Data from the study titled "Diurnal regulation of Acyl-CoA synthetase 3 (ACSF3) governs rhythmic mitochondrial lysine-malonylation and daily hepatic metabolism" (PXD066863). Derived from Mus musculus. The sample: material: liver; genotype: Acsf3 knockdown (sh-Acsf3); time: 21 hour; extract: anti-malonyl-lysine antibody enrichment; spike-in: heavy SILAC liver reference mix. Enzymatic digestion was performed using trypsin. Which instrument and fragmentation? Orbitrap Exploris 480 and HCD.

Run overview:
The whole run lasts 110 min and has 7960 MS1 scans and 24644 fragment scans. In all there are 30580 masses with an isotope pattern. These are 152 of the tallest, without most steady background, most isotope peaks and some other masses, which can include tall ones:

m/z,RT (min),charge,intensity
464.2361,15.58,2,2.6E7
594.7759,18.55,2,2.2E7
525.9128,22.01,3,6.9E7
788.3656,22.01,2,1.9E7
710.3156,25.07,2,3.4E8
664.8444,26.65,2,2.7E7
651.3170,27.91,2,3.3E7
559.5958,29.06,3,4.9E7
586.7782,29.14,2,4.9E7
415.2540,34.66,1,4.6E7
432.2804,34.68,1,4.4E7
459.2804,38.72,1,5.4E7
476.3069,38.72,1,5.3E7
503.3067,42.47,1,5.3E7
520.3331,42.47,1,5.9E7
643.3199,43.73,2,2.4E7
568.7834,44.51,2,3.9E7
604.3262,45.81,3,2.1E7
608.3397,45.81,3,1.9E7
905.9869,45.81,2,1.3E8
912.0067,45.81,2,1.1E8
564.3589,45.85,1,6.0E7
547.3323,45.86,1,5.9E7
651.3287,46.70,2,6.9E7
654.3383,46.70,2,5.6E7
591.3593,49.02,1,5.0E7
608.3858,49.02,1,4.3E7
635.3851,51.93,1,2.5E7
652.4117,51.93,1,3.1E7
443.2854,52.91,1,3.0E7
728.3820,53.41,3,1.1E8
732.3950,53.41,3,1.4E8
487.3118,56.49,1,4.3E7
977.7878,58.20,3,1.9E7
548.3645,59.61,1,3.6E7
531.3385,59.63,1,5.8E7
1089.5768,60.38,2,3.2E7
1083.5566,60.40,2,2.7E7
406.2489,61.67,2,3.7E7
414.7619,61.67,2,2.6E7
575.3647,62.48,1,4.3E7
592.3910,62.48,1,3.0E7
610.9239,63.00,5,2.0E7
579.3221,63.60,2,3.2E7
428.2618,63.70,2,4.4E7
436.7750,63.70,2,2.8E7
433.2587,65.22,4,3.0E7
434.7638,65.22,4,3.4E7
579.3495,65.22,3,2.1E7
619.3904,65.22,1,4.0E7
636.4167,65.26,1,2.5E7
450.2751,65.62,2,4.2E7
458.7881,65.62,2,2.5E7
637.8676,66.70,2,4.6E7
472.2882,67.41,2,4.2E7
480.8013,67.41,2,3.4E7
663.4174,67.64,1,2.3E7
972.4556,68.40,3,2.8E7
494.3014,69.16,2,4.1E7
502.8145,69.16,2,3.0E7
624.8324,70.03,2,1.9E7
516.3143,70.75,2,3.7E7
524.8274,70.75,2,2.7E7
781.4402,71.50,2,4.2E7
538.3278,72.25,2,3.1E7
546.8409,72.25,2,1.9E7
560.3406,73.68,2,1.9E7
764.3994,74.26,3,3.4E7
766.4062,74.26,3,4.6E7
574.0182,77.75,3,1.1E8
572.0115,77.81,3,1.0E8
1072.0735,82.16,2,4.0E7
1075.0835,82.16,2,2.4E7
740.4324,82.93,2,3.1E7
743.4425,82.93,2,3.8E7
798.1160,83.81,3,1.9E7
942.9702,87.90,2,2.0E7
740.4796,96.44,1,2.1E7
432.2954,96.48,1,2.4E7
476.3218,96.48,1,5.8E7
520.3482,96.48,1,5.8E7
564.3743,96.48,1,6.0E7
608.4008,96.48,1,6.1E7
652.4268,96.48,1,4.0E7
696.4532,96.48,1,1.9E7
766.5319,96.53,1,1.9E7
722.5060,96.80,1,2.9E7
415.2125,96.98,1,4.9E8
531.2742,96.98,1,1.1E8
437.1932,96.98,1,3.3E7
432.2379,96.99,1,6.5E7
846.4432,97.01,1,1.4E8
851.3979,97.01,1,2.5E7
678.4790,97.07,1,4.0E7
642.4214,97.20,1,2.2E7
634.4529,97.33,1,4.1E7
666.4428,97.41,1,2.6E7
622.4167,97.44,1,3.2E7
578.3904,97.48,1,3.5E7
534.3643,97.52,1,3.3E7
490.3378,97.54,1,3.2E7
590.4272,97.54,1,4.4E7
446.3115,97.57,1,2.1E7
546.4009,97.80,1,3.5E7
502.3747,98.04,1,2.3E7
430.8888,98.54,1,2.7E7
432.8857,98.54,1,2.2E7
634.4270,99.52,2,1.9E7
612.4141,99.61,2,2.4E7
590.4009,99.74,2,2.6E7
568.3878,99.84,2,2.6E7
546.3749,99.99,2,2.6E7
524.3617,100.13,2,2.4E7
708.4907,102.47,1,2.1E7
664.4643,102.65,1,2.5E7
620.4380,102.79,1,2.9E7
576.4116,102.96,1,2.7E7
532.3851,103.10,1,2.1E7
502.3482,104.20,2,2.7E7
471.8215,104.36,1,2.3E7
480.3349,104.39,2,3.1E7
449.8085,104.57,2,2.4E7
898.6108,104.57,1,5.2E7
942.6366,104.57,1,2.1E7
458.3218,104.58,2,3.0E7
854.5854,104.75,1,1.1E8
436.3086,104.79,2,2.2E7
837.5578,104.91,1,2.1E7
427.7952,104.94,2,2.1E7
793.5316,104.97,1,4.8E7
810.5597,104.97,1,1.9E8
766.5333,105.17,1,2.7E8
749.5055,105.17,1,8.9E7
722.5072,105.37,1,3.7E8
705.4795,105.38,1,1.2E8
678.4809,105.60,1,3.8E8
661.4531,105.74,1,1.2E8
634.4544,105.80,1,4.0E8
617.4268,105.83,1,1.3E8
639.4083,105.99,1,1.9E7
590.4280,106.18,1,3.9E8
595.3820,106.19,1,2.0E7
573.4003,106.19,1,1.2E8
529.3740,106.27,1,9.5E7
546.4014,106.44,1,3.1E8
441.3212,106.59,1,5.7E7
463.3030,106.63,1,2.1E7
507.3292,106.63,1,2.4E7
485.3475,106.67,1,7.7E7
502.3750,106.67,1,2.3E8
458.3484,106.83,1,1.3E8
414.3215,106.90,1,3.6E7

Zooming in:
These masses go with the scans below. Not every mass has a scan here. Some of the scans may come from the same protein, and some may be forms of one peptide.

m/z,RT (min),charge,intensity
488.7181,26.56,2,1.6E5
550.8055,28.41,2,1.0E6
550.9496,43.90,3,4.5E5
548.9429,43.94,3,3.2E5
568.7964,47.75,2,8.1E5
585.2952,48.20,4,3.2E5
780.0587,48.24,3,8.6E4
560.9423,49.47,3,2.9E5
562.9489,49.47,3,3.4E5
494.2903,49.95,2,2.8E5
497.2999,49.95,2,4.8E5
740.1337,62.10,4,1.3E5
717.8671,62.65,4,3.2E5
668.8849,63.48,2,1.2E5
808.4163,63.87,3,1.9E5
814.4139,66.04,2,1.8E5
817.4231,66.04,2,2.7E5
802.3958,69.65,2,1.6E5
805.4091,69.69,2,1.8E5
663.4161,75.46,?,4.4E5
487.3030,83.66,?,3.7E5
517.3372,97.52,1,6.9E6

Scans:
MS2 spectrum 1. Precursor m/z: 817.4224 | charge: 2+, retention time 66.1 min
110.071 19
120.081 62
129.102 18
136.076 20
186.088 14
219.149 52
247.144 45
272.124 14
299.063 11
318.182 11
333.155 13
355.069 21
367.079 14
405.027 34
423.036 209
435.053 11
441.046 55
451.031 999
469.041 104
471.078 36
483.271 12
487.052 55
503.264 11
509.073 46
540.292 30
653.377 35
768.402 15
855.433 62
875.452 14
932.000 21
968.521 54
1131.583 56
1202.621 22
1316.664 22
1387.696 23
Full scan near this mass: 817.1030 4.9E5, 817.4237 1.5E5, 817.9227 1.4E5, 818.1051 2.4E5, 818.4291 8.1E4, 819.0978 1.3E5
Match: VFANAYLSDLGGC[Carbamidomethyl]IK[Label:13C(6)]
Certainty: confident
Protein: Aldehyde dehydrogenase 1A1 (Aldh1a1, P24549)
Fragment ions:
imm. F	120.08
imm. Y	136.08
a2	219.15
b2	247.14
b3	318.18
FAN internal	333.16
y4	483.27
b5	503.26
y5	540.29
y6	653.38
y7	768.40
y8	855.43
y9	968.52
y10	1131.58
y11	1202.62
y12	1316.66
y13	1387.70

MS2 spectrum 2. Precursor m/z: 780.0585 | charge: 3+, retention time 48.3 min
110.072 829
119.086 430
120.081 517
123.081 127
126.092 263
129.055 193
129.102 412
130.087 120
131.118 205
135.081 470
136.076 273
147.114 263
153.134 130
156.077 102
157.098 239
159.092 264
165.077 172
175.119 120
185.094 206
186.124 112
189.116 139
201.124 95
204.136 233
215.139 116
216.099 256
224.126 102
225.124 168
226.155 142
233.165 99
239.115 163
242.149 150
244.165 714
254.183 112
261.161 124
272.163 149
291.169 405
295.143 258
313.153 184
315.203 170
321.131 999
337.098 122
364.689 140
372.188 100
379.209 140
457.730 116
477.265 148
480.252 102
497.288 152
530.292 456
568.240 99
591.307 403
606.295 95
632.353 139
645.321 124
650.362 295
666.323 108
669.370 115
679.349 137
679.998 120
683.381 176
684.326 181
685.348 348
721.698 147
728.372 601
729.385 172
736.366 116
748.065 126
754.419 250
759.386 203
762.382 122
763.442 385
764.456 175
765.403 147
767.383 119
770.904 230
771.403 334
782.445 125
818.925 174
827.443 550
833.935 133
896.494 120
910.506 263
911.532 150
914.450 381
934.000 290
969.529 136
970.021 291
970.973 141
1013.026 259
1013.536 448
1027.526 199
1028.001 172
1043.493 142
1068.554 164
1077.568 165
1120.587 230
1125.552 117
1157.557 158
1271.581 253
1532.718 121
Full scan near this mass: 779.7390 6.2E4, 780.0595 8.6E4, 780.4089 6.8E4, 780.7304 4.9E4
Match: IQHTK[Malonyl]IFINNEWHNSVSGK
Certainty: confident
Protein: Aldehyde dehydrogenase 1A1 (Aldh1a1, P24549)
Fragment ions:
imm. H	110.07
imm. F	120.08
y1-H2O	129.10
y1-NH3	130.09
y1	147.11
imm. W	159.09
y2-H2O	186.12
y2	204.14
b2-NH3	225.12
b2	242.15
y3	291.17
y7²⁺	364.69
b3	379.21
y8²⁺	457.73
y5	477.27
b4	480.25
y6	591.31
y12-NH3²⁺	684.33
y7	728.37
y8	914.45
y9	1043.49
y11	1271.58

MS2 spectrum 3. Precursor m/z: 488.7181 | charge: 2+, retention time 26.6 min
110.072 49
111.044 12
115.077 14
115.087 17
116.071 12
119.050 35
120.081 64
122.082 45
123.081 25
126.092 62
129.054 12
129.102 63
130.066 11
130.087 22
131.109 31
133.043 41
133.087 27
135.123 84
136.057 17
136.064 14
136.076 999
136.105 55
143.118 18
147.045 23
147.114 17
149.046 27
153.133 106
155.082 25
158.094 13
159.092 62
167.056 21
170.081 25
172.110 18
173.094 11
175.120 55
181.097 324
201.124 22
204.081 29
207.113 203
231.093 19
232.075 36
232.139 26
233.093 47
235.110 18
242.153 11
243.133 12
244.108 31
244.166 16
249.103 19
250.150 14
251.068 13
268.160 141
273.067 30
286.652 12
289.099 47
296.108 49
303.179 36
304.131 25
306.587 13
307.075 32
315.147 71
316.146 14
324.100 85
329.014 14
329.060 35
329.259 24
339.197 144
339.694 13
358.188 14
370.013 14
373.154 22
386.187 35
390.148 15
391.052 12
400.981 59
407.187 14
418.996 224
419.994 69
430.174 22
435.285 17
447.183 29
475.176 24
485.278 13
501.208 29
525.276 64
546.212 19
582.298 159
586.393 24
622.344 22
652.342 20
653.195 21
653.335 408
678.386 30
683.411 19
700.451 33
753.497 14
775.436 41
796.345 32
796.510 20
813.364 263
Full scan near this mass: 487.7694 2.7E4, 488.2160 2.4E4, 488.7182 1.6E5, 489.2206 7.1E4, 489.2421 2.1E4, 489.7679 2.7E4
Match: YC[Carbamidomethyl]AGWADK[Label:13C(6)]
Certainty: confident
Protein: Aldehyde dehydrogenase 1A1 (Aldh1a1, P24549)
Fragment ions:
imm. C(cam)	133.04
y1-H2O	135.12
imm. Y	136.08
y1-NH3	136.11
y1	153.13
imm. W	159.09
C[Carbamidomethyl]A-CO internal	204.08
C[Carbamidomethyl]A internal	232.08
GW internal	244.11
y2-H2O	250.15
y2	268.16
a2	296.11
AGW internal	315.15
b2	324.10
y3	339.20
y7²⁺	407.19
GWAD internal	430.17
C[Carbamidomethyl]AGW internal	475.18
y4	525.28
y5	582.30
y6	653.34
y7-NH3	796.35
y7	813.36

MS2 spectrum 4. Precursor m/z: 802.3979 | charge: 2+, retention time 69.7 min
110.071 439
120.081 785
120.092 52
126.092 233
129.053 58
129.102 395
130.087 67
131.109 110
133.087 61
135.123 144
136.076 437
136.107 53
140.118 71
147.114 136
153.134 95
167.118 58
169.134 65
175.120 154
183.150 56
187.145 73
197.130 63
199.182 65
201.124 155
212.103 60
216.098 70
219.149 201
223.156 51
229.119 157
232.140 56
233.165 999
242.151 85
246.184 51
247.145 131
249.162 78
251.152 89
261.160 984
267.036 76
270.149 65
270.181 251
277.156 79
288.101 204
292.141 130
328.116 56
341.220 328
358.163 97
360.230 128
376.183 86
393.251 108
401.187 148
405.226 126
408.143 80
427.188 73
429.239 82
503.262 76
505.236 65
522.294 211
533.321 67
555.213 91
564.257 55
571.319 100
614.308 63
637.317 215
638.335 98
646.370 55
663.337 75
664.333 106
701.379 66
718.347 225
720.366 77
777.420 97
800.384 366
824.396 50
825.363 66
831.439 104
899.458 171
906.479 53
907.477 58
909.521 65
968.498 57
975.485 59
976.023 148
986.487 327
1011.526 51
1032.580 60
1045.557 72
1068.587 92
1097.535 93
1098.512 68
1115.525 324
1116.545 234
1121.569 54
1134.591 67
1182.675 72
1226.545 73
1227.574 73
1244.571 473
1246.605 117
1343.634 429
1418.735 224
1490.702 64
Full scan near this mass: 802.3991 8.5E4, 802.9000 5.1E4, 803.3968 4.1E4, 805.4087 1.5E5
Match: IFVEESVYDEFVK
Certainty: confident
Protein: Aldehyde dehydrogenase 1A1 (Aldh1a1, P24549)
Fragment ions:
imm. F	120.08
y1-H2O	129.10
y1-NH3	130.09
imm. Y	136.08
y1	147.11
VE-CO internal	201.12
FV-CO internal	219.15
VE internal	229.12
a2	233.17
y2	246.18
FV internal	247.15
b2	261.16
VEE internal	358.16
b3	360.23
y3	393.25
YDE internal	408.14
y4	522.29
YDEF internal	555.21
y5	637.32
y6	800.38
y7	899.46
y8	986.49
y9-H2O	1097.54
y9-NH3	1098.51
y9	1115.53
y10-H2O	1226.55
y10	1244.57
y11	1343.63
y12	1490.70

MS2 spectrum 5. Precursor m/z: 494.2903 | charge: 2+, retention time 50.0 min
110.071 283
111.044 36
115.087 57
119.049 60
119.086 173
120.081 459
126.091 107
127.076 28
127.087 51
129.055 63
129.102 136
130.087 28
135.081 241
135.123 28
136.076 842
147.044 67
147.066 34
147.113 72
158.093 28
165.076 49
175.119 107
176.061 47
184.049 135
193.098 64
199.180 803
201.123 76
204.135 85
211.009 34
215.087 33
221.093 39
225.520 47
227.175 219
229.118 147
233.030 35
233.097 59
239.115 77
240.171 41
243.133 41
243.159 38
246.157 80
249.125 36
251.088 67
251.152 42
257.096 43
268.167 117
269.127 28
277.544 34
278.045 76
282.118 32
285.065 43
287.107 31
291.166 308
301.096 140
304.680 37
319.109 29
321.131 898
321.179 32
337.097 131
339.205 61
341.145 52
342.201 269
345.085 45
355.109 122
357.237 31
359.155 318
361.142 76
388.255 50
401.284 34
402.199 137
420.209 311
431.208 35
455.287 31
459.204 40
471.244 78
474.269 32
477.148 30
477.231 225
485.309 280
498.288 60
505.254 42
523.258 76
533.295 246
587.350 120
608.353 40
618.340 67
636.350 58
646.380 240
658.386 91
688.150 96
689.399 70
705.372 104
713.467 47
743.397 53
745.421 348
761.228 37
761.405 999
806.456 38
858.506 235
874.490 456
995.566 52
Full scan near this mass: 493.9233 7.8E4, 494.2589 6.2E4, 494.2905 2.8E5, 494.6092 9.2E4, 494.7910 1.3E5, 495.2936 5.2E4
Match: ILDLIESGK
Certainty: confident
Protein: Aldehyde dehydrogenase 1A1 (Aldh1a1, P24549)
Fragment ions:
y1-H2O	129.10
y1-NH3	130.09
y1	147.11
a2	199.18
y2	204.14
b2	227.18
y3	291.17
b3	342.20
y4-H2O	402.20
y4	420.21
b4	455.29
DLIE internal	471.24
y5	533.30
y6	646.38
y7-H2O	743.40
y7	761.41
y8	874.49

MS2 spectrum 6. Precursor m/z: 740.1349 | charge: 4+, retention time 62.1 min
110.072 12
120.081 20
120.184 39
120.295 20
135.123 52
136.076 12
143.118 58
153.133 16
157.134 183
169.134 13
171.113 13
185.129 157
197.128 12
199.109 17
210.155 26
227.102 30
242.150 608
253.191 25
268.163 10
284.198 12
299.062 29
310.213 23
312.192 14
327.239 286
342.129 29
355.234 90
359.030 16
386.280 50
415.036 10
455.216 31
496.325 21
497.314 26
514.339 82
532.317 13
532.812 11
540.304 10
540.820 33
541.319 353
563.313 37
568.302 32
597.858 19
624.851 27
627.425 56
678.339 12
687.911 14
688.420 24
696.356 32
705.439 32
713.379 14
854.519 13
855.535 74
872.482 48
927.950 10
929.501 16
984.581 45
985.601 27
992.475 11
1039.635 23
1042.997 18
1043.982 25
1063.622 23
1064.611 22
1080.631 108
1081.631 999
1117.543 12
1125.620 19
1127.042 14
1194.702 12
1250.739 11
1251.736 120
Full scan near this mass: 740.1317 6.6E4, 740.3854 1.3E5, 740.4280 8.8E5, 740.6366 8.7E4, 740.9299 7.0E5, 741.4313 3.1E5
Match: K[Label:13C(6)]FPVLNPATEEVIC[Carbamidomethyl]HVEEGDK[Label:13C(6)]ADVDK[Label:13C(6)]
Certainty: fairly confident
Protein: Aldehyde dehydrogenase 1A1 (Aldh1a1, P24549) (or a close relative)
Fragment ions:
imm. H	110.07
imm. F	120.08
y1-H2O	135.12
y1	153.13
y2	268.16
b6-NH3	688.42
b6	705.44
y16²⁺	927.95
y17²⁺	992.48
y18²⁺	1043.00
y10	1117.54
y20²⁺	1127.04

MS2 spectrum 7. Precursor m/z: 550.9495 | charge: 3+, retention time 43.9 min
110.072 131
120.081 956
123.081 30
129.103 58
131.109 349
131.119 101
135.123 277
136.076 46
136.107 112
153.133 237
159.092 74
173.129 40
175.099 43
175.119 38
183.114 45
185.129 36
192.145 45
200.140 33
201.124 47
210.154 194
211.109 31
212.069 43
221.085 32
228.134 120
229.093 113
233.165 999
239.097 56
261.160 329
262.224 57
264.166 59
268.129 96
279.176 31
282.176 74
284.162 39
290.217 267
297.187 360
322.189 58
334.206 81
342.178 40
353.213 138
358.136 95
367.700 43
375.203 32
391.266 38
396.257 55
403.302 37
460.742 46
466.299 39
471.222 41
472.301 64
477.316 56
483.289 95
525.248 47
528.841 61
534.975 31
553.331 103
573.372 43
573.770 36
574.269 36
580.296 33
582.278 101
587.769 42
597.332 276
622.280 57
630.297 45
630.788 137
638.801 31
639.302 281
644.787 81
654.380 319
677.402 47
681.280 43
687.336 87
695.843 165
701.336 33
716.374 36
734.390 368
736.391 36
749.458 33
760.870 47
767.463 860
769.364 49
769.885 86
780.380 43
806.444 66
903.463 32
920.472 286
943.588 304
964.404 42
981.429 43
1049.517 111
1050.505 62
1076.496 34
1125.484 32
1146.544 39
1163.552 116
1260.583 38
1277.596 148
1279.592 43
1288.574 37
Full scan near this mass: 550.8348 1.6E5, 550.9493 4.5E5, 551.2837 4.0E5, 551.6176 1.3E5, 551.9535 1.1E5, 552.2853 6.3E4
Match: IFINNEWHNSVSGK[Label:13C(6)]
Certainty: confident
Protein: Aldehyde dehydrogenase 1A1 (Aldh1a1, P24549)
Fragment ions:
imm. H	110.07
imm. F	120.08
y1-H2O	135.12
y1-NH3	136.11
y1	153.13
imm. W	159.09
y2-H2O	192.15
IN-CO internal	200.14
y2	210.15
IN internal	228.13
NN internal	229.09
a2	233.17
b2	261.16
y3-H2O	279.18
y3	297.19
INN internal	342.18
NNE internal	358.14
y7²⁺	367.70
FIN internal	375.20
y4	396.26
y8²⁺	460.74
INNE internal	471.22
y5	483.29
y10-NH3²⁺	573.77
y10-NH3²⁺ iso1	574.27
y6-NH3	580.30
y10²⁺	582.28
y6	597.33
y11-H2O²⁺	630.30
y11-NH3²⁺	630.79
y11²⁺	639.30
y12-NH3²⁺	687.34
y12²⁺	695.84
y7-H2O	716.37
y7	734.39
y13-NH3²⁺	760.87
y8	920.47
y9	1049.52
y10-NH3	1146.54
y10	1163.55
y11-NH3	1260.58
y11	1277.60

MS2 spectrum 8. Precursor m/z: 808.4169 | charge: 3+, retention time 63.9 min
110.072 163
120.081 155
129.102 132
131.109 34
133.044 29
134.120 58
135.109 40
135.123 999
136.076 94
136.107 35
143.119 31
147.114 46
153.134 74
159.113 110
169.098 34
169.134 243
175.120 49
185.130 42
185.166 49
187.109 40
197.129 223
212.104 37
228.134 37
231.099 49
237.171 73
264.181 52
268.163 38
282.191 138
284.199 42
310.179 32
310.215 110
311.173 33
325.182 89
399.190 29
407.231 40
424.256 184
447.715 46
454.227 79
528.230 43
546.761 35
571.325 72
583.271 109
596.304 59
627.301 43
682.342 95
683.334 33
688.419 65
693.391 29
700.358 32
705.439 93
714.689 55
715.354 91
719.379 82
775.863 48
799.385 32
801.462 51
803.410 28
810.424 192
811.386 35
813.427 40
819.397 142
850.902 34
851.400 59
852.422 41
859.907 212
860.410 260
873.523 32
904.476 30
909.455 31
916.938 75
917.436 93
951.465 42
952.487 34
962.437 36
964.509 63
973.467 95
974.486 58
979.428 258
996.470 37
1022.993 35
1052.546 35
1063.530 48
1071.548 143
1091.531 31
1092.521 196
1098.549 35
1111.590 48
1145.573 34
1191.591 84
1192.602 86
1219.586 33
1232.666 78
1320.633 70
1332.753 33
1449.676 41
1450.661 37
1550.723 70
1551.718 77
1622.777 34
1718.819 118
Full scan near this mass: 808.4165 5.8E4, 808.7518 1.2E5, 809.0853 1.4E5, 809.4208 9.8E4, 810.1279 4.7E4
Relative to scan 6, this peptide measures about 534.28 Da lighter. The peaks in common include scan 6's b6, y1 and y2. Shifted by that mass, divided by the ion's charge: scan 6's y10 to 583.27 (y5 here), y18²⁺ to 775.86 (y13²⁺ here), y20²⁺ to 859.91 (y15²⁺ here).
Match: K[Label:13C(6)]FPVLNPATEEVIC[Carbamidomethyl]HVEEGDK[Label:13C(6)]
Certainty: confident
Protein: Aldehyde dehydrogenase 1A1 (Aldh1a1, P24549) (or a close relative)
Fragment ions:
imm. H	110.07
imm. F	120.08
imm. C(cam)	133.04
y1-H2O	135.12
y1-NH3	136.11
y1	153.13
b2-H2O	264.18
y2	268.16
b2	282.19
PVL internal	310.22
y3	325.18
PATE internal	399.19
PVLN internal	424.26
y4	454.23
PATEE internal	528.23
y9²⁺	546.76
y5	583.27
y10²⁺	596.30
PATEEV internal	627.30
y6	682.34
b6-NH3	688.42
b6	705.44
y19³⁺	714.69
y13²⁺	775.86
y14²⁺	811.39
y7	819.40
y15-H2O²⁺	850.90
y15-NH3²⁺	851.40
y15²⁺	859.91
y15²⁺ iso1	860.41
b8	873.52
y16²⁺	916.94
y16²⁺ iso1	917.44
y17²⁺	973.47
y8	979.43
y18²⁺	1022.99
y19²⁺	1071.55
y9	1092.52
y10	1191.59
y10 iso1	1192.60
b11	1232.67
y11	1320.63
y12	1449.68
y13	1550.72
y13 iso1	1551.72
y15	1718.82

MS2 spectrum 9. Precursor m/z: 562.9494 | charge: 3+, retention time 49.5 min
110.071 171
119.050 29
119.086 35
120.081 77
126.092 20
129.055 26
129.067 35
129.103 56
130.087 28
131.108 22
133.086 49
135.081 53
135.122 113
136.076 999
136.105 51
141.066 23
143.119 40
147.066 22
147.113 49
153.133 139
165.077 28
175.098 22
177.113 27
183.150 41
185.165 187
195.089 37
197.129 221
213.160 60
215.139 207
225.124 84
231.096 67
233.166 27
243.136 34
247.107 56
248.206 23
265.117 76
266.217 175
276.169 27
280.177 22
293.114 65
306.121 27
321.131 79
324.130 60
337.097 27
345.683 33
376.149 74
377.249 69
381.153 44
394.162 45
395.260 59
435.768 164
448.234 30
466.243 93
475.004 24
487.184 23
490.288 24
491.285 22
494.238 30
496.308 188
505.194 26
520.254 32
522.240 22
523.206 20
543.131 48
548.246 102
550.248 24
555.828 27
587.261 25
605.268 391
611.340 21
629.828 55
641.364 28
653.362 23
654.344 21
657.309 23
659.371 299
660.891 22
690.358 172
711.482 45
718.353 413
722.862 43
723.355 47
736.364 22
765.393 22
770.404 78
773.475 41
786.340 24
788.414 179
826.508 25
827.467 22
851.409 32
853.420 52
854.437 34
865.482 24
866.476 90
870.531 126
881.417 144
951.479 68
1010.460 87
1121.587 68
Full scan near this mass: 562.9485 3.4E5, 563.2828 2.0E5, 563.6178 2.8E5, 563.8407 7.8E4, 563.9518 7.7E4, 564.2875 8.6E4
Match: ELGEHGLYEYTELK[Label:13C(6)]
Certainty: confident
Protein: Aldehyde dehydrogenase 1A1 (Aldh1a1, P24549) (or a close relative)
Fragment ions:
imm. H	110.07
y1-H2O	135.12
imm. Y	136.08
y1-NH3	136.11
y1	153.13
HG internal	195.09
a2	215.14
b2-H2O	225.12
TE internal	231.10
b2	243.14
YT-H2O internal	247.11
y2-H2O	248.21
YT internal	265.12
y2	266.22
YE internal	293.11
GEH-H2O internal	306.12
GEH internal	324.13
EYT-H2O internal	376.15
y3-H2O	377.25
GEHG internal	381.15
EYT internal	394.16
y3	395.26
y4	496.31
EYTE internal	523.21
b5-H2O	548.25
b10-H2O²⁺	587.26
b6-H2O	605.27
y10²⁺	629.83
y5-H2O	641.36
y5	659.37
b7-H2O	718.35
y12²⁺	722.86
b7	736.36
y6-H2O	770.40
y6	788.41
b8-H2O	881.42
y7	951.48
b9-H2O	1010.46
y9	1121.59

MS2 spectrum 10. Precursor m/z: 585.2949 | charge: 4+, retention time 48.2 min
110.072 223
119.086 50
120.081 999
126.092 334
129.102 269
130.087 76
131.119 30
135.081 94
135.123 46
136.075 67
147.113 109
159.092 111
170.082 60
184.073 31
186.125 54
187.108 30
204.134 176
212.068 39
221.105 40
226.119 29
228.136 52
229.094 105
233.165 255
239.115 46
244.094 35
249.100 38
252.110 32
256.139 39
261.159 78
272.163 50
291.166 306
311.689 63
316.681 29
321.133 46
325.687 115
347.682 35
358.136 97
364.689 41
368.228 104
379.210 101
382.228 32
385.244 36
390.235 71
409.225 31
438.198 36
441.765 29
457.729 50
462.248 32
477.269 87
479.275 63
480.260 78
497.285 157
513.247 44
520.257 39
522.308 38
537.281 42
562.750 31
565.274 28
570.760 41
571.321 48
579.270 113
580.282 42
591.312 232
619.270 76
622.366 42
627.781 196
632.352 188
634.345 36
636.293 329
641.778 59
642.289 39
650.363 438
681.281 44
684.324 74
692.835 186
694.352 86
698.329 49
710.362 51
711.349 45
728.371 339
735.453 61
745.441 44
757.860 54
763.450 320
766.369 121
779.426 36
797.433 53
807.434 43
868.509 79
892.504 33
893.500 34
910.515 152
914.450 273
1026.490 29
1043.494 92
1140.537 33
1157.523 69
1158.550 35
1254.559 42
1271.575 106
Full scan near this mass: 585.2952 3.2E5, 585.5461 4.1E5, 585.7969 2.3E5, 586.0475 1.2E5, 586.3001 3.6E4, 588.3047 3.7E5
Same neutral mass as scan 2, at another charge and at about the same time. The peaks in common include scan 2's y5, y6, y7, y7²⁺, y8, y8²⁺, y9 and y11.
Match: IQHTK[Malonyl]IFINNEWHNSVSGK
Certainty: confident
Protein: Aldehyde dehydrogenase 1A1 (Aldh1a1, P24549)
Fragment ions:
imm. H	110.07
imm. F	120.08
y1-H2O	129.10
y1-NH3	130.09
y1	147.11
imm. W	159.09
y2-H2O	186.13
y2-NH3	187.11
y2	204.13
HT-H2O internal	221.11
IN internal	228.14
NN internal	229.09
IF-CO internal	233.17
HT internal	239.12
NE internal	244.09
HN internal	252.11
IF internal	261.16
y3	291.17
b5²⁺	347.68
NNE internal	358.14
y7²⁺	364.69
b3	379.21
y4	390.24
y8²⁺	457.73
b4-H2O	462.25
y5	477.27
b4	480.26
y9-H2O²⁺	513.25
y10-NH3²⁺	570.76
y10²⁺	579.27
y6	591.31
y11-NH3²⁺	627.78
y11²⁺	636.29
y12-NH3²⁺	684.32
y12²⁺	692.84
b5	694.35
y7-H2O	710.36
y7-NH3	711.35
y7	728.37
y13-NH3²⁺	757.86
y13²⁺	766.37
b6	807.43
y8	914.45
y9	1043.49
y10	1157.52
y11-NH3	1254.56
y11	1271.58

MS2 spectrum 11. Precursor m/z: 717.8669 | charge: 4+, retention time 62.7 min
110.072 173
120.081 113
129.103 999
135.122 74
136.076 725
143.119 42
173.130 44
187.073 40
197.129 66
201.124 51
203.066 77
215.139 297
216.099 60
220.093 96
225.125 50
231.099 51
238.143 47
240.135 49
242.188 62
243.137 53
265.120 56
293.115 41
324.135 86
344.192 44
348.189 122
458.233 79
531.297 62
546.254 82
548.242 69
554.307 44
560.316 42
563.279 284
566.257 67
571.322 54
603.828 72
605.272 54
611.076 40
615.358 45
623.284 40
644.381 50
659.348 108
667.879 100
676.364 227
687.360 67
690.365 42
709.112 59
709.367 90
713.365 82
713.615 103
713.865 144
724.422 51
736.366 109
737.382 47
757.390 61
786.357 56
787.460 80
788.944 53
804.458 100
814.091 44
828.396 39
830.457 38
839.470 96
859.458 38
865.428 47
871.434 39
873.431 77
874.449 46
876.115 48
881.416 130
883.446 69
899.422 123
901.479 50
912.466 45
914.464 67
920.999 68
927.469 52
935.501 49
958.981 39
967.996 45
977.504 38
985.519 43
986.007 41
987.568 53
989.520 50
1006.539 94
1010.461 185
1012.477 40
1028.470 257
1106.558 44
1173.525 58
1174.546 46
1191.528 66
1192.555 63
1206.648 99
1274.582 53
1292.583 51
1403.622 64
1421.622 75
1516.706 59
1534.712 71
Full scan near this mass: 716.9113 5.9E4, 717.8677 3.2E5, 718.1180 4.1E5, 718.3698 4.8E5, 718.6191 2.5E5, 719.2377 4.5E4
Match: ELGEHGLYEYTELKTVAMKISQKNS
Certainty: confident
Protein: Aldehyde dehydrogenase 1A1 (Aldh1a1, P24549)
Fragment ions:
imm. H	110.07
imm. Y	136.08
TV-CO internal	173.13
GE internal	187.07
TV internal	201.12
y2-NH3	203.07
a2	215.14
SQ internal	216.10
y2	220.09
b2-H2O	225.13
TE internal	231.10
LK internal	242.19
b2	243.14
YT internal	265.12
YE internal	293.12
SQK internal	344.19
y3	348.19
y4-H2O	458.23
y5-NH3	546.25
b5-H2O	548.24
y5	563.28
b5	566.26
y11²⁺	603.83
b6-H2O	605.27
b6	623.28
y12²⁺	667.88
y6	676.36
prec-H2O⁴⁺	713.37
prec-NH3⁴⁺	713.62
prec-NH3⁴⁺ iso1	713.87
y13²⁺	724.42
b7	736.37
y14²⁺	788.94
y7	804.46
y21³⁺	814.09
y15-H2O²⁺	830.46
y15²⁺	839.47
a8	871.43
b15-H2O²⁺	873.43
y23³⁺	876.12
b8-H2O	881.42
b8	899.42
y16²⁺	921.00
y8	935.50
y17²⁺	985.52
y9-NH3	989.52
y9	1006.54
b9-H2O	1010.46
b9	1028.47
b10-H2O	1173.53
b10	1191.53
y11	1206.65
b11-H2O	1274.58
b11	1292.58
b12-H2O	1403.62
b12	1421.62
b13-H2O	1516.71
b13	1534.71

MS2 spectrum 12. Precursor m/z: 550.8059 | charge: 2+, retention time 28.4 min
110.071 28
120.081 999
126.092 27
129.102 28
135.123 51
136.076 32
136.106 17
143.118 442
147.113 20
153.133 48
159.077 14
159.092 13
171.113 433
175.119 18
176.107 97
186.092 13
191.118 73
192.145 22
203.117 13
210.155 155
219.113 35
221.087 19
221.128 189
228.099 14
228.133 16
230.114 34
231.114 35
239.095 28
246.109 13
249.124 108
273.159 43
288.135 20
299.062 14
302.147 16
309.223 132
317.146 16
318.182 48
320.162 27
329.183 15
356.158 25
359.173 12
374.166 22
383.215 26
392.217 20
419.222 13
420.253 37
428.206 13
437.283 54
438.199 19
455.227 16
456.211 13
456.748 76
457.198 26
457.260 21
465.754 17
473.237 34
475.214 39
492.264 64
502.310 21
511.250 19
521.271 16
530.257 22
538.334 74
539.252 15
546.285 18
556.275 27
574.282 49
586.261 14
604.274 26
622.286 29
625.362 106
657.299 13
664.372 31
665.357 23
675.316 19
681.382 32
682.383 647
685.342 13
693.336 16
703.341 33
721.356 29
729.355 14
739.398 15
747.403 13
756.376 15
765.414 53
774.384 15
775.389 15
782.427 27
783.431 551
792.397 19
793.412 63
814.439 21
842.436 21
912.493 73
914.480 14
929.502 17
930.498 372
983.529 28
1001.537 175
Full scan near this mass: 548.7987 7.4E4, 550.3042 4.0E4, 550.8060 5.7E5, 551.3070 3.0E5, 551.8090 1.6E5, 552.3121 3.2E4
Match: VAFTGSTQVGK[Label:13C(6)]
Certainty: confident
Protein: Aldehyde dehydrogenase 1A1 (Aldh1a1, P24549)
Fragment ions:
imm. F	120.08
y1-H2O	135.12
y1-NH3	136.11
a2	143.12
y1	153.13
TG internal	159.08
b2	171.11
AF-CO internal	191.12
y2-H2O	192.15
y2	210.16
AF internal	219.11
FT-CO internal	221.13
TGS-H2O internal	228.10
QV internal	228.13
TQ internal	230.11
FT-H2O internal	231.11
TGS internal	246.11
FT internal	249.12
y3	309.22
STQ internal	317.15
b3	318.18
AFT internal	320.16
TQV internal	329.18
GSTQ internal	374.17
y8-H2O²⁺	383.22
y8²⁺	392.22
y4-NH3	420.25
y4	437.28
y9-H2O²⁺	456.75
y9²⁺	465.75
y10-H2O²⁺	492.26
y5	538.33
y6	625.36
y7-H2O	664.37
y7-NH3	665.36
y7	682.38
y8-H2O	765.41
b8-H2O	774.38
y8	783.43
b8	792.40
y9-H2O	912.49
y9	930.50
y10-H2O	983.53
y10	1001.54

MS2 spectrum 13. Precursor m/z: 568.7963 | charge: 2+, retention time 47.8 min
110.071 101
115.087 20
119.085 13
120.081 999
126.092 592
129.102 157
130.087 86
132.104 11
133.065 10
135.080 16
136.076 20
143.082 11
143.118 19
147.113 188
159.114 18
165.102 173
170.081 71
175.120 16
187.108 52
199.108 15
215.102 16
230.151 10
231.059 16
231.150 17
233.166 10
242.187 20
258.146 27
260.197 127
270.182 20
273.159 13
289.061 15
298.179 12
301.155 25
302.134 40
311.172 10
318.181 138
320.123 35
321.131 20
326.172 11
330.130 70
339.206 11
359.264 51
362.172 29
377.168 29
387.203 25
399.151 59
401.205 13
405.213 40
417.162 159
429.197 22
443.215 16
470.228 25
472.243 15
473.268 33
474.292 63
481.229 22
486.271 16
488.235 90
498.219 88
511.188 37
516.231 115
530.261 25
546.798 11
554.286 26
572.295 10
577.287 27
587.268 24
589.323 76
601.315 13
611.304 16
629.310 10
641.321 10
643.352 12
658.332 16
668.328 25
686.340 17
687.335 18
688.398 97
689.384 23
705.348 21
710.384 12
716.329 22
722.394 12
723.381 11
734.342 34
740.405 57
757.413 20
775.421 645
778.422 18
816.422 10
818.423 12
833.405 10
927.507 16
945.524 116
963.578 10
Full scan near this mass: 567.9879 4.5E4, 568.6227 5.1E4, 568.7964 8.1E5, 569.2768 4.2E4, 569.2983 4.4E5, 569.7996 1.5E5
Match: FK[Malonyl]SVDDVIK
Certainty: confident
Protein: Aldehyde dehydrogenase 1A1 (Aldh1a1, P24549)
Fragment ions:
imm. F	120.08
y1-H2O	129.10
y1-NH3	130.09
y1	147.11
SV-CO internal	159.11
SV internal	187.11
VD internal	215.10
y2-H2O	242.19
y2	260.20
K[Malonyl]S internal	302.13
VDD internal	330.13
y3	359.26
b2	362.17
K[Malonyl]SV internal	401.21
SVDD internal	417.16
VDDV internal	429.20
DDVI internal	443.22
y4	474.29
K[Malonyl]SVD internal	516.23
b4-H2O	530.26
y5-NH3	572.30
y5	589.32
y7-H2O	757.41
y7	775.42

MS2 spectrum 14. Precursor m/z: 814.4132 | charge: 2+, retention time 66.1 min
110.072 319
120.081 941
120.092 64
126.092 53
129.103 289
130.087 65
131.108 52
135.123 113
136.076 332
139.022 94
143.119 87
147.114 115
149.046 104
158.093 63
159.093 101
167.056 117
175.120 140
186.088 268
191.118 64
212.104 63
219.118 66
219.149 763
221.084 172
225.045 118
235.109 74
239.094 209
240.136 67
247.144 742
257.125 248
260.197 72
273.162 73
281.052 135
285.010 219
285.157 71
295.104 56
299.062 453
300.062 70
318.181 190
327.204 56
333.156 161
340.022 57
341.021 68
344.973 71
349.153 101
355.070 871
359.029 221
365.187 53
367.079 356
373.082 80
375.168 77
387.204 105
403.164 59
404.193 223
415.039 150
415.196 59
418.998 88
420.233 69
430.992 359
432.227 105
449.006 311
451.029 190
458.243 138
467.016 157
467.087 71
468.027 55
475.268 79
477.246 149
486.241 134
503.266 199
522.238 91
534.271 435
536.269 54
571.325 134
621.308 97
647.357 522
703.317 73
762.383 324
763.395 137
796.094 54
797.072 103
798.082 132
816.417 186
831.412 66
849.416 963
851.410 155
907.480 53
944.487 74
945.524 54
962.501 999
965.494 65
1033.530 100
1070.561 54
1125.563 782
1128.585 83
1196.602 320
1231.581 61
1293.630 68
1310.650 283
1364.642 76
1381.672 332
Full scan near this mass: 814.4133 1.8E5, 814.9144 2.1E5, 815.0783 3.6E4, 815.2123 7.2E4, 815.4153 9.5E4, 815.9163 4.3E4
Against scan 1, this peptide measures about 6.02 Da lighter. The peaks in common include scan 1's b2, b3 and b5. Shifted by that mass: scan 1's y4 to 477.25, y5 to 534.27, y6 to 647.36, y7 to 762.38, y8 to 849.42.
Match: VFANAYLSDLGGC[Carbamidomethyl]IK
Certainty: confident
Protein: Aldehyde dehydrogenase 1A1 (Aldh1a1, P24549)
Fragment ions:
imm. F	120.08
y1-H2O	129.10
y1-NH3	130.09
imm. Y	136.08
y1	147.11
AN-CO internal	158.09
AN internal	186.09
a2	219.15
AY internal	235.11
b2	247.14
ANA internal	257.13
y2	260.20
b3	318.18
FAN internal	333.16
NAY internal	349.15
FANA internal	404.19
b4-NH3	415.20
y3	420.23
b4	432.23
a5	475.27
y4	477.25
b5-NH3	486.24
b5	503.27
y5	534.27
y6	647.36
y7	762.38
y8-H2O	831.41
y8	849.42
y9-H2O	944.49
y9	962.50
y10	1125.56
y11	1196.60
y12-NH3	1293.63
y12	1310.65
y13-NH3	1364.64
y13	1381.67

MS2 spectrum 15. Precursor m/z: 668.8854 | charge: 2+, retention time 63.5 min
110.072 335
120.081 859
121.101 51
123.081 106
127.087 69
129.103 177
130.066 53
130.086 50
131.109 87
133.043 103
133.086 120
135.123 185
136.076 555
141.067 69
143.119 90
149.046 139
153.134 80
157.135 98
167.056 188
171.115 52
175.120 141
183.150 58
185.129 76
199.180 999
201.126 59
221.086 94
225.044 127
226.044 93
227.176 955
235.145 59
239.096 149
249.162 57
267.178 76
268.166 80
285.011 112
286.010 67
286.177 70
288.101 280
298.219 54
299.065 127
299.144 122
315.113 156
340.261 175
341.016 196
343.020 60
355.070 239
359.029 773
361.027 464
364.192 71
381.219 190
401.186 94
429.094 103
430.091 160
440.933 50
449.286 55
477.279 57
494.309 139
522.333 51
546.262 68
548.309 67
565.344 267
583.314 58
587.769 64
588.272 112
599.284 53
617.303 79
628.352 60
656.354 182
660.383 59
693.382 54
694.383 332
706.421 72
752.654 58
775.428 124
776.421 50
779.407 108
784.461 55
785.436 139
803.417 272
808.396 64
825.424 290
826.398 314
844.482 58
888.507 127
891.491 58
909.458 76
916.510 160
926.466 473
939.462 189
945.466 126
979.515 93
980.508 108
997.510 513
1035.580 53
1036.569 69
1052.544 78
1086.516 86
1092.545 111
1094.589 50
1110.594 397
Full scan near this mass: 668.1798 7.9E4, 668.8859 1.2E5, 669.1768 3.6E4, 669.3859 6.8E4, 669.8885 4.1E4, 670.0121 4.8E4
Match: LLLATMEALNGGK[Label:13C(6)]
Certainty: confident
Protein: Aldehyde dehydrogenase 1A1 (Aldh1a1, P24549)
Fragment ions:
y1-H2O	135.12
y1	153.13
a2	199.18
b2	227.18
y3	267.18
LAT-H2O internal	268.17
LAT internal	286.18
b3	340.26
y4-NH3	364.19
y4	381.22
y5-NH3	477.28
y5	494.31
y6-NH3	548.31
y6	565.34
prec-NH3²⁺	660.38
y7	694.38
y8-NH3	808.40
y8	825.42
y9-NH3	909.46
y9	926.47
y10-H2O	979.52
y10	997.51
y11	1110.59

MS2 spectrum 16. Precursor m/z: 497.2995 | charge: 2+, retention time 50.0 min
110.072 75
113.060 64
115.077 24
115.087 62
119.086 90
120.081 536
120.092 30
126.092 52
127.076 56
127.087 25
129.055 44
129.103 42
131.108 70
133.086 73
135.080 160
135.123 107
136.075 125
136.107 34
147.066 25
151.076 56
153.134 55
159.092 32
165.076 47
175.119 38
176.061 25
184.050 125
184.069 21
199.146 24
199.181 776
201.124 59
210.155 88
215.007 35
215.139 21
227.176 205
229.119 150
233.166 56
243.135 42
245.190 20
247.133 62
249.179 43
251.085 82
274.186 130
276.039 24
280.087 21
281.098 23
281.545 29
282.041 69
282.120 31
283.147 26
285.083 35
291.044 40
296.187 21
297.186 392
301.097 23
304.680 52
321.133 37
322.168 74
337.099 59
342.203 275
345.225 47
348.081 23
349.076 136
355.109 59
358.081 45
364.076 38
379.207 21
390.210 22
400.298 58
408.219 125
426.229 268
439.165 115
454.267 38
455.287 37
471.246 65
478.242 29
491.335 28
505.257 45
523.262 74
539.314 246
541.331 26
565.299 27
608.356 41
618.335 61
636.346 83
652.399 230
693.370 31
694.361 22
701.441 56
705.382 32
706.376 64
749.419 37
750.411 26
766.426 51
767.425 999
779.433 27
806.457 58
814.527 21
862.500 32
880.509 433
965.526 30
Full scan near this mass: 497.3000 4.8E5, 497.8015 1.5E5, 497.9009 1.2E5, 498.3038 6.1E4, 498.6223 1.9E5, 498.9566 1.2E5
Against scan 5, the neutral mass is about 6.02 Da heavier. Shared peaks include scan 5's b2, b3 and b4. Shifted by that mass: that scan's y1 to 153.13, y2 to 210.16, y3 to 297.19, y4 to 426.23, y5 to 539.31.
Match: ILDLIESGK[Label:13C(6)]
Certainty: confident
Protein: Aldehyde dehydrogenase 1A1 (Aldh1a1, P24549)
Fragment ions:
y1-H2O	135.12
y1-NH3	136.11
y1	153.13
a2	199.18
LD-CO internal	201.12
y2	210.16
IE-CO internal	215.14
b2	227.18
LD internal	229.12
IE internal	243.14
y3	297.19
b3	342.20
y4-H2O	408.22
y4	426.23
b4	455.29
DLIE internal	471.25
y5	539.31
y6	652.40
y7-H2O	749.42
y7	767.43
y8-H2O	862.50
y8	880.51

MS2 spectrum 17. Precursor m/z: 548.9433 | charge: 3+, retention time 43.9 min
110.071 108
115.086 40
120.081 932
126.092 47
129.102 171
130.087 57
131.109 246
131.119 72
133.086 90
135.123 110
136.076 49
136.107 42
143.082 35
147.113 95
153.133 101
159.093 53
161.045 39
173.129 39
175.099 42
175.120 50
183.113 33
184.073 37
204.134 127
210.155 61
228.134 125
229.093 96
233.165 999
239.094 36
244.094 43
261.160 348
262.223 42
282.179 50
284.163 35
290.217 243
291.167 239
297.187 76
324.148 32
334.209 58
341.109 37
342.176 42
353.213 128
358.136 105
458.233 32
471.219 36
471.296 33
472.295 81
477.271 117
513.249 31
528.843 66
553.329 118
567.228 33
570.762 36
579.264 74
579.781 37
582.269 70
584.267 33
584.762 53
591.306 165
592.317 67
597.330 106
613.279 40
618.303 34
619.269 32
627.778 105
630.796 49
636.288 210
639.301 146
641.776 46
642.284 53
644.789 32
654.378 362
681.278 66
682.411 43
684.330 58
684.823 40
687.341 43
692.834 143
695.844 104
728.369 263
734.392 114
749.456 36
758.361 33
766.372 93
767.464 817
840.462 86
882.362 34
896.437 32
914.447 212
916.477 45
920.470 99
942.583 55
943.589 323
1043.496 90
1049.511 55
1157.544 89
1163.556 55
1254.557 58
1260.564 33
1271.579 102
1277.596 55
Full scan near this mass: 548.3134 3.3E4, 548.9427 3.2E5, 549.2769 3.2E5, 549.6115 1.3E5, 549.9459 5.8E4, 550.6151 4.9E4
Relative to scan 7, this peptide measures about 6.02 Da lighter. Recurring here: that scan's b2. Shifted by that mass: scan 7's y1 to 147.11, y2 to 204.13, y3 to 291.17, y5 to 477.27, y6 to 591.31.
Match: IFINNEWHNSVSGK
Certainty: confident
Protein: Aldehyde dehydrogenase 1A1 (Aldh1a1, P24549)
Fragment ions:
imm. H	110.07
imm. F	120.08
y1-H2O	129.10
y1-NH3	130.09
y1	147.11
imm. W	159.09
y2	204.13
IN internal	228.13
NN internal	229.09
a2	233.17
NE internal	244.09
b2	261.16
y3	291.17
WH internal	324.15
INN internal	342.18
NNE internal	358.14
INNE internal	471.22
y5	477.27
y9-H2O²⁺	513.25
NEWH internal	567.23
y10-NH3²⁺	570.76
y10²⁺	579.26
y6	591.31
y11-NH3²⁺	627.78
y11²⁺	636.29
y12-NH3²⁺	684.33
y12²⁺	692.83
y7	728.37
y13²⁺	766.37
y8-H2O	896.44
y8	914.45
y9	1043.50
y10	1157.54
y11-NH3	1254.56
y11	1271.58

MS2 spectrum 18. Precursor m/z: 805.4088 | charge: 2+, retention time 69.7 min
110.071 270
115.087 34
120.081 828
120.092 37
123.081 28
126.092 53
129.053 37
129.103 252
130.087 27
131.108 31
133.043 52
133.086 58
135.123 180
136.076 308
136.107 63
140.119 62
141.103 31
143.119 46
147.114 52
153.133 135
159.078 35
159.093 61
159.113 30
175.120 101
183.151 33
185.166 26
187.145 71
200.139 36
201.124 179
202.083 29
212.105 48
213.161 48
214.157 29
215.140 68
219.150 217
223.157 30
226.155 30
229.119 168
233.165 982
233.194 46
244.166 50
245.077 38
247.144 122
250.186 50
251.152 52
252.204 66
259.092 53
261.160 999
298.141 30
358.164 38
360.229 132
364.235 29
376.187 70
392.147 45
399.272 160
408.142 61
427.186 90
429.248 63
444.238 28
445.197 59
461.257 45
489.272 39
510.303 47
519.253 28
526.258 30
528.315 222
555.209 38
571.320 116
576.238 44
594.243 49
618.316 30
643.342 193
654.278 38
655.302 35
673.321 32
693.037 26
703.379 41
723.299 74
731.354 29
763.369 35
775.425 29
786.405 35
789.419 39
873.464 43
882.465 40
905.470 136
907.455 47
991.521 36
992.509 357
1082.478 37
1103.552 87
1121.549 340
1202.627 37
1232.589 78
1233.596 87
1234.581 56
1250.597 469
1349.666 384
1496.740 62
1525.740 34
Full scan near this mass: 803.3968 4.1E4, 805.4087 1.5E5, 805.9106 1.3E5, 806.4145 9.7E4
Against scan 4, the neutral mass is about 6.02 Da heavier. The peaks in common include scan 4's b2 and b3. Moved by the same mass: that scan's y1 to 153.13, y2 to 252.20, y3 to 399.27, y4 to 528.32, y5 to 643.34.
Match: IFVEESVYDEFVK[Label:13C(6)]
Certainty: confident
Protein: Aldehyde dehydrogenase 1A1 (Aldh1a1, P24549)
Fragment ions:
imm. F	120.08
y1-H2O	135.12
imm. Y	136.08
y1-NH3	136.11
y1	153.13
VE-CO internal	201.12
FV-CO internal	219.15
VE internal	229.12
a2	233.17
DE internal	245.08
FV internal	247.14
y2	252.20
EE internal	259.09
b2	261.16
VEE internal	358.16
b3	360.23
FVE internal	376.19
DEF internal	392.15
y3	399.27
YDE internal	408.14
y7-H2O²⁺	444.24
VEES internal	445.20
b4	489.27
y4-H2O	510.30
y4	528.32
YDEF internal	555.21
b5	618.32
y5	643.34
b7-H2O	786.41
y7	905.47
y8	992.51
y9-H2O	1103.55
y9	1121.55
y10-H2O	1232.59
y10-H2O iso1	1233.60
y10	1250.60
y11	1349.67
y12	1496.74

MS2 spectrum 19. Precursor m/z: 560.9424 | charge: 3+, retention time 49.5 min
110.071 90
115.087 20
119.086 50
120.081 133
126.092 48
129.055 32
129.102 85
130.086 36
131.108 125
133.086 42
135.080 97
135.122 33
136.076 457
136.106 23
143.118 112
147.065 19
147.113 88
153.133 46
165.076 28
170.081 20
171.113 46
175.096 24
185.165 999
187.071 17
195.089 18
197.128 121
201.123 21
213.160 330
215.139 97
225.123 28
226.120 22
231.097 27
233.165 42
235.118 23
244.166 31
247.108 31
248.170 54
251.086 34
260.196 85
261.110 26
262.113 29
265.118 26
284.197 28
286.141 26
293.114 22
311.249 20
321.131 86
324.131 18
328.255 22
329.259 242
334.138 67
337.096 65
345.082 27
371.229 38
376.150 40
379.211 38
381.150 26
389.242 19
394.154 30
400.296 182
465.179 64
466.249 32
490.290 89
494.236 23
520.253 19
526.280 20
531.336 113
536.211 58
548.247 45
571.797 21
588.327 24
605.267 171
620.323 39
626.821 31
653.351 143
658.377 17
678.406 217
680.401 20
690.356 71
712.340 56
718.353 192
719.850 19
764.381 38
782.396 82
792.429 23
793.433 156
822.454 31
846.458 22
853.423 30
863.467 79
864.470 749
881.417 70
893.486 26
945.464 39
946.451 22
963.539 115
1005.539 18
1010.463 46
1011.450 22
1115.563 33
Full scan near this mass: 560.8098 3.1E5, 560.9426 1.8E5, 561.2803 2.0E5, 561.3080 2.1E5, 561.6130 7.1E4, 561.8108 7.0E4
Compared with scan 9, this peptide measures about 6.02 Da lighter. Moved by the same mass: scan 9's y1 to 147.11, y2 to 260.20, y3 to 389.24, y4 to 490.29, y5 to 653.35.
Match: ELGEHGLYEYTELK
Certainty: confident
Protein: Aldehyde dehydrogenase 1A1 (Aldh1a1, P24549) (or a close relative)
Fragment ions:
imm. H	110.07
y1-H2O	129.10
y1-NH3	130.09
imm. Y	136.08
y1	147.11
a2	215.14
b2-H2O	225.12
y2	260.20
GEH internal	324.13
y3-H2O	371.23
y3	389.24
y4	490.29
b5-H2O	548.25
b6-H2O	605.27
y10²⁺	626.82
y5	653.35
b7-H2O	718.35
y12²⁺	719.85
y6-H2O	764.38
y6	782.40
b8-H2O	881.42
y7	945.46
b9-H2O	1010.46
y9	1115.56

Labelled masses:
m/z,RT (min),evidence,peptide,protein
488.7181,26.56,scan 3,YC[Carbamidomethyl]AGWADK[Label:13C(6)],Aldh1a1
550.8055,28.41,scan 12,VAFTGSTQVGK[Label:13C(6)],Aldh1a1
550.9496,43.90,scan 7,IFINNEWHNSVSGK[Label:13C(6)],Aldh1a1
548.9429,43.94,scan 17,IFINNEWHNSVSGK,Aldh1a1
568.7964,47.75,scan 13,FK[Malonyl]SVDDVIK,Aldh1a1
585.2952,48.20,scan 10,IQHTK[Malonyl]IFINNEWHNSVSGK,Aldh1a1
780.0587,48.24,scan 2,IQHTK[Malonyl]IFINNEWHNSVSGK,Aldh1a1
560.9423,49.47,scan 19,ELGEHGLYEYTELK,Aldh1a1 (or a close relative)
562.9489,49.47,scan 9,ELGEHGLYEYTELK[Label:13C(6)],Aldh1a1 (or a close relative)
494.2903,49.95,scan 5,ILDLIESGK,Aldh1a1
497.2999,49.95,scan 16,ILDLIESGK[Label:13C(6)],Aldh1a1
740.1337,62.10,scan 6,K[Label:13C(6)]FPVLNPATEEVIC[Carbamidomethyl]HVEEGDK[Label:13C(6)]ADVDK[Label:13C(6)],Aldh1a1 (or a close relative)
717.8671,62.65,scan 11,ELGEHGLYEYTELKTVAMKISQKNS,Aldh1a1
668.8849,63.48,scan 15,LLLATMEALNGGK[Label:13C(6)],Aldh1a1
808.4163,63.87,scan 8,K[Label:13C(6)]FPVLNPATEEVIC[Carbamidomethyl]HVEEGDK[Label:13C(6)],Aldh1a1 (or a close relative)
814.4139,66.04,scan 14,VFANAYLSDLGGC[Carbamidomethyl]IK,Aldh1a1
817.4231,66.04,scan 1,VFANAYLSDLGGC[Carbamidomethyl]IK[Label:13C(6)],Aldh1a1
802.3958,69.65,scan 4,IFVEESVYDEFVK,Aldh1a1
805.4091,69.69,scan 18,IFVEESVYDEFVK[Label:13C(6)],Aldh1a1
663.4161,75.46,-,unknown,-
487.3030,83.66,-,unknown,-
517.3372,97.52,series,"probably an ethoxylated polymer, one of a series with steps of C2H4O",-

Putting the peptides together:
- Scans 1, 2, 3, 4, 5, 6, 7, 8, 9, 10, 11, 12, 13, 14, 15, 16, 17, 18 and 19: 13 peptides of Aldehyde dehydrogenase 1A1 (Aldh1a1, P24549). These scans cover residues 18-62, 101-128, 132-139, 242-252, 309-321, 354-362, 411-419 and 477-501 of its 501 residues. 3 of the peptides could also come from a close relative.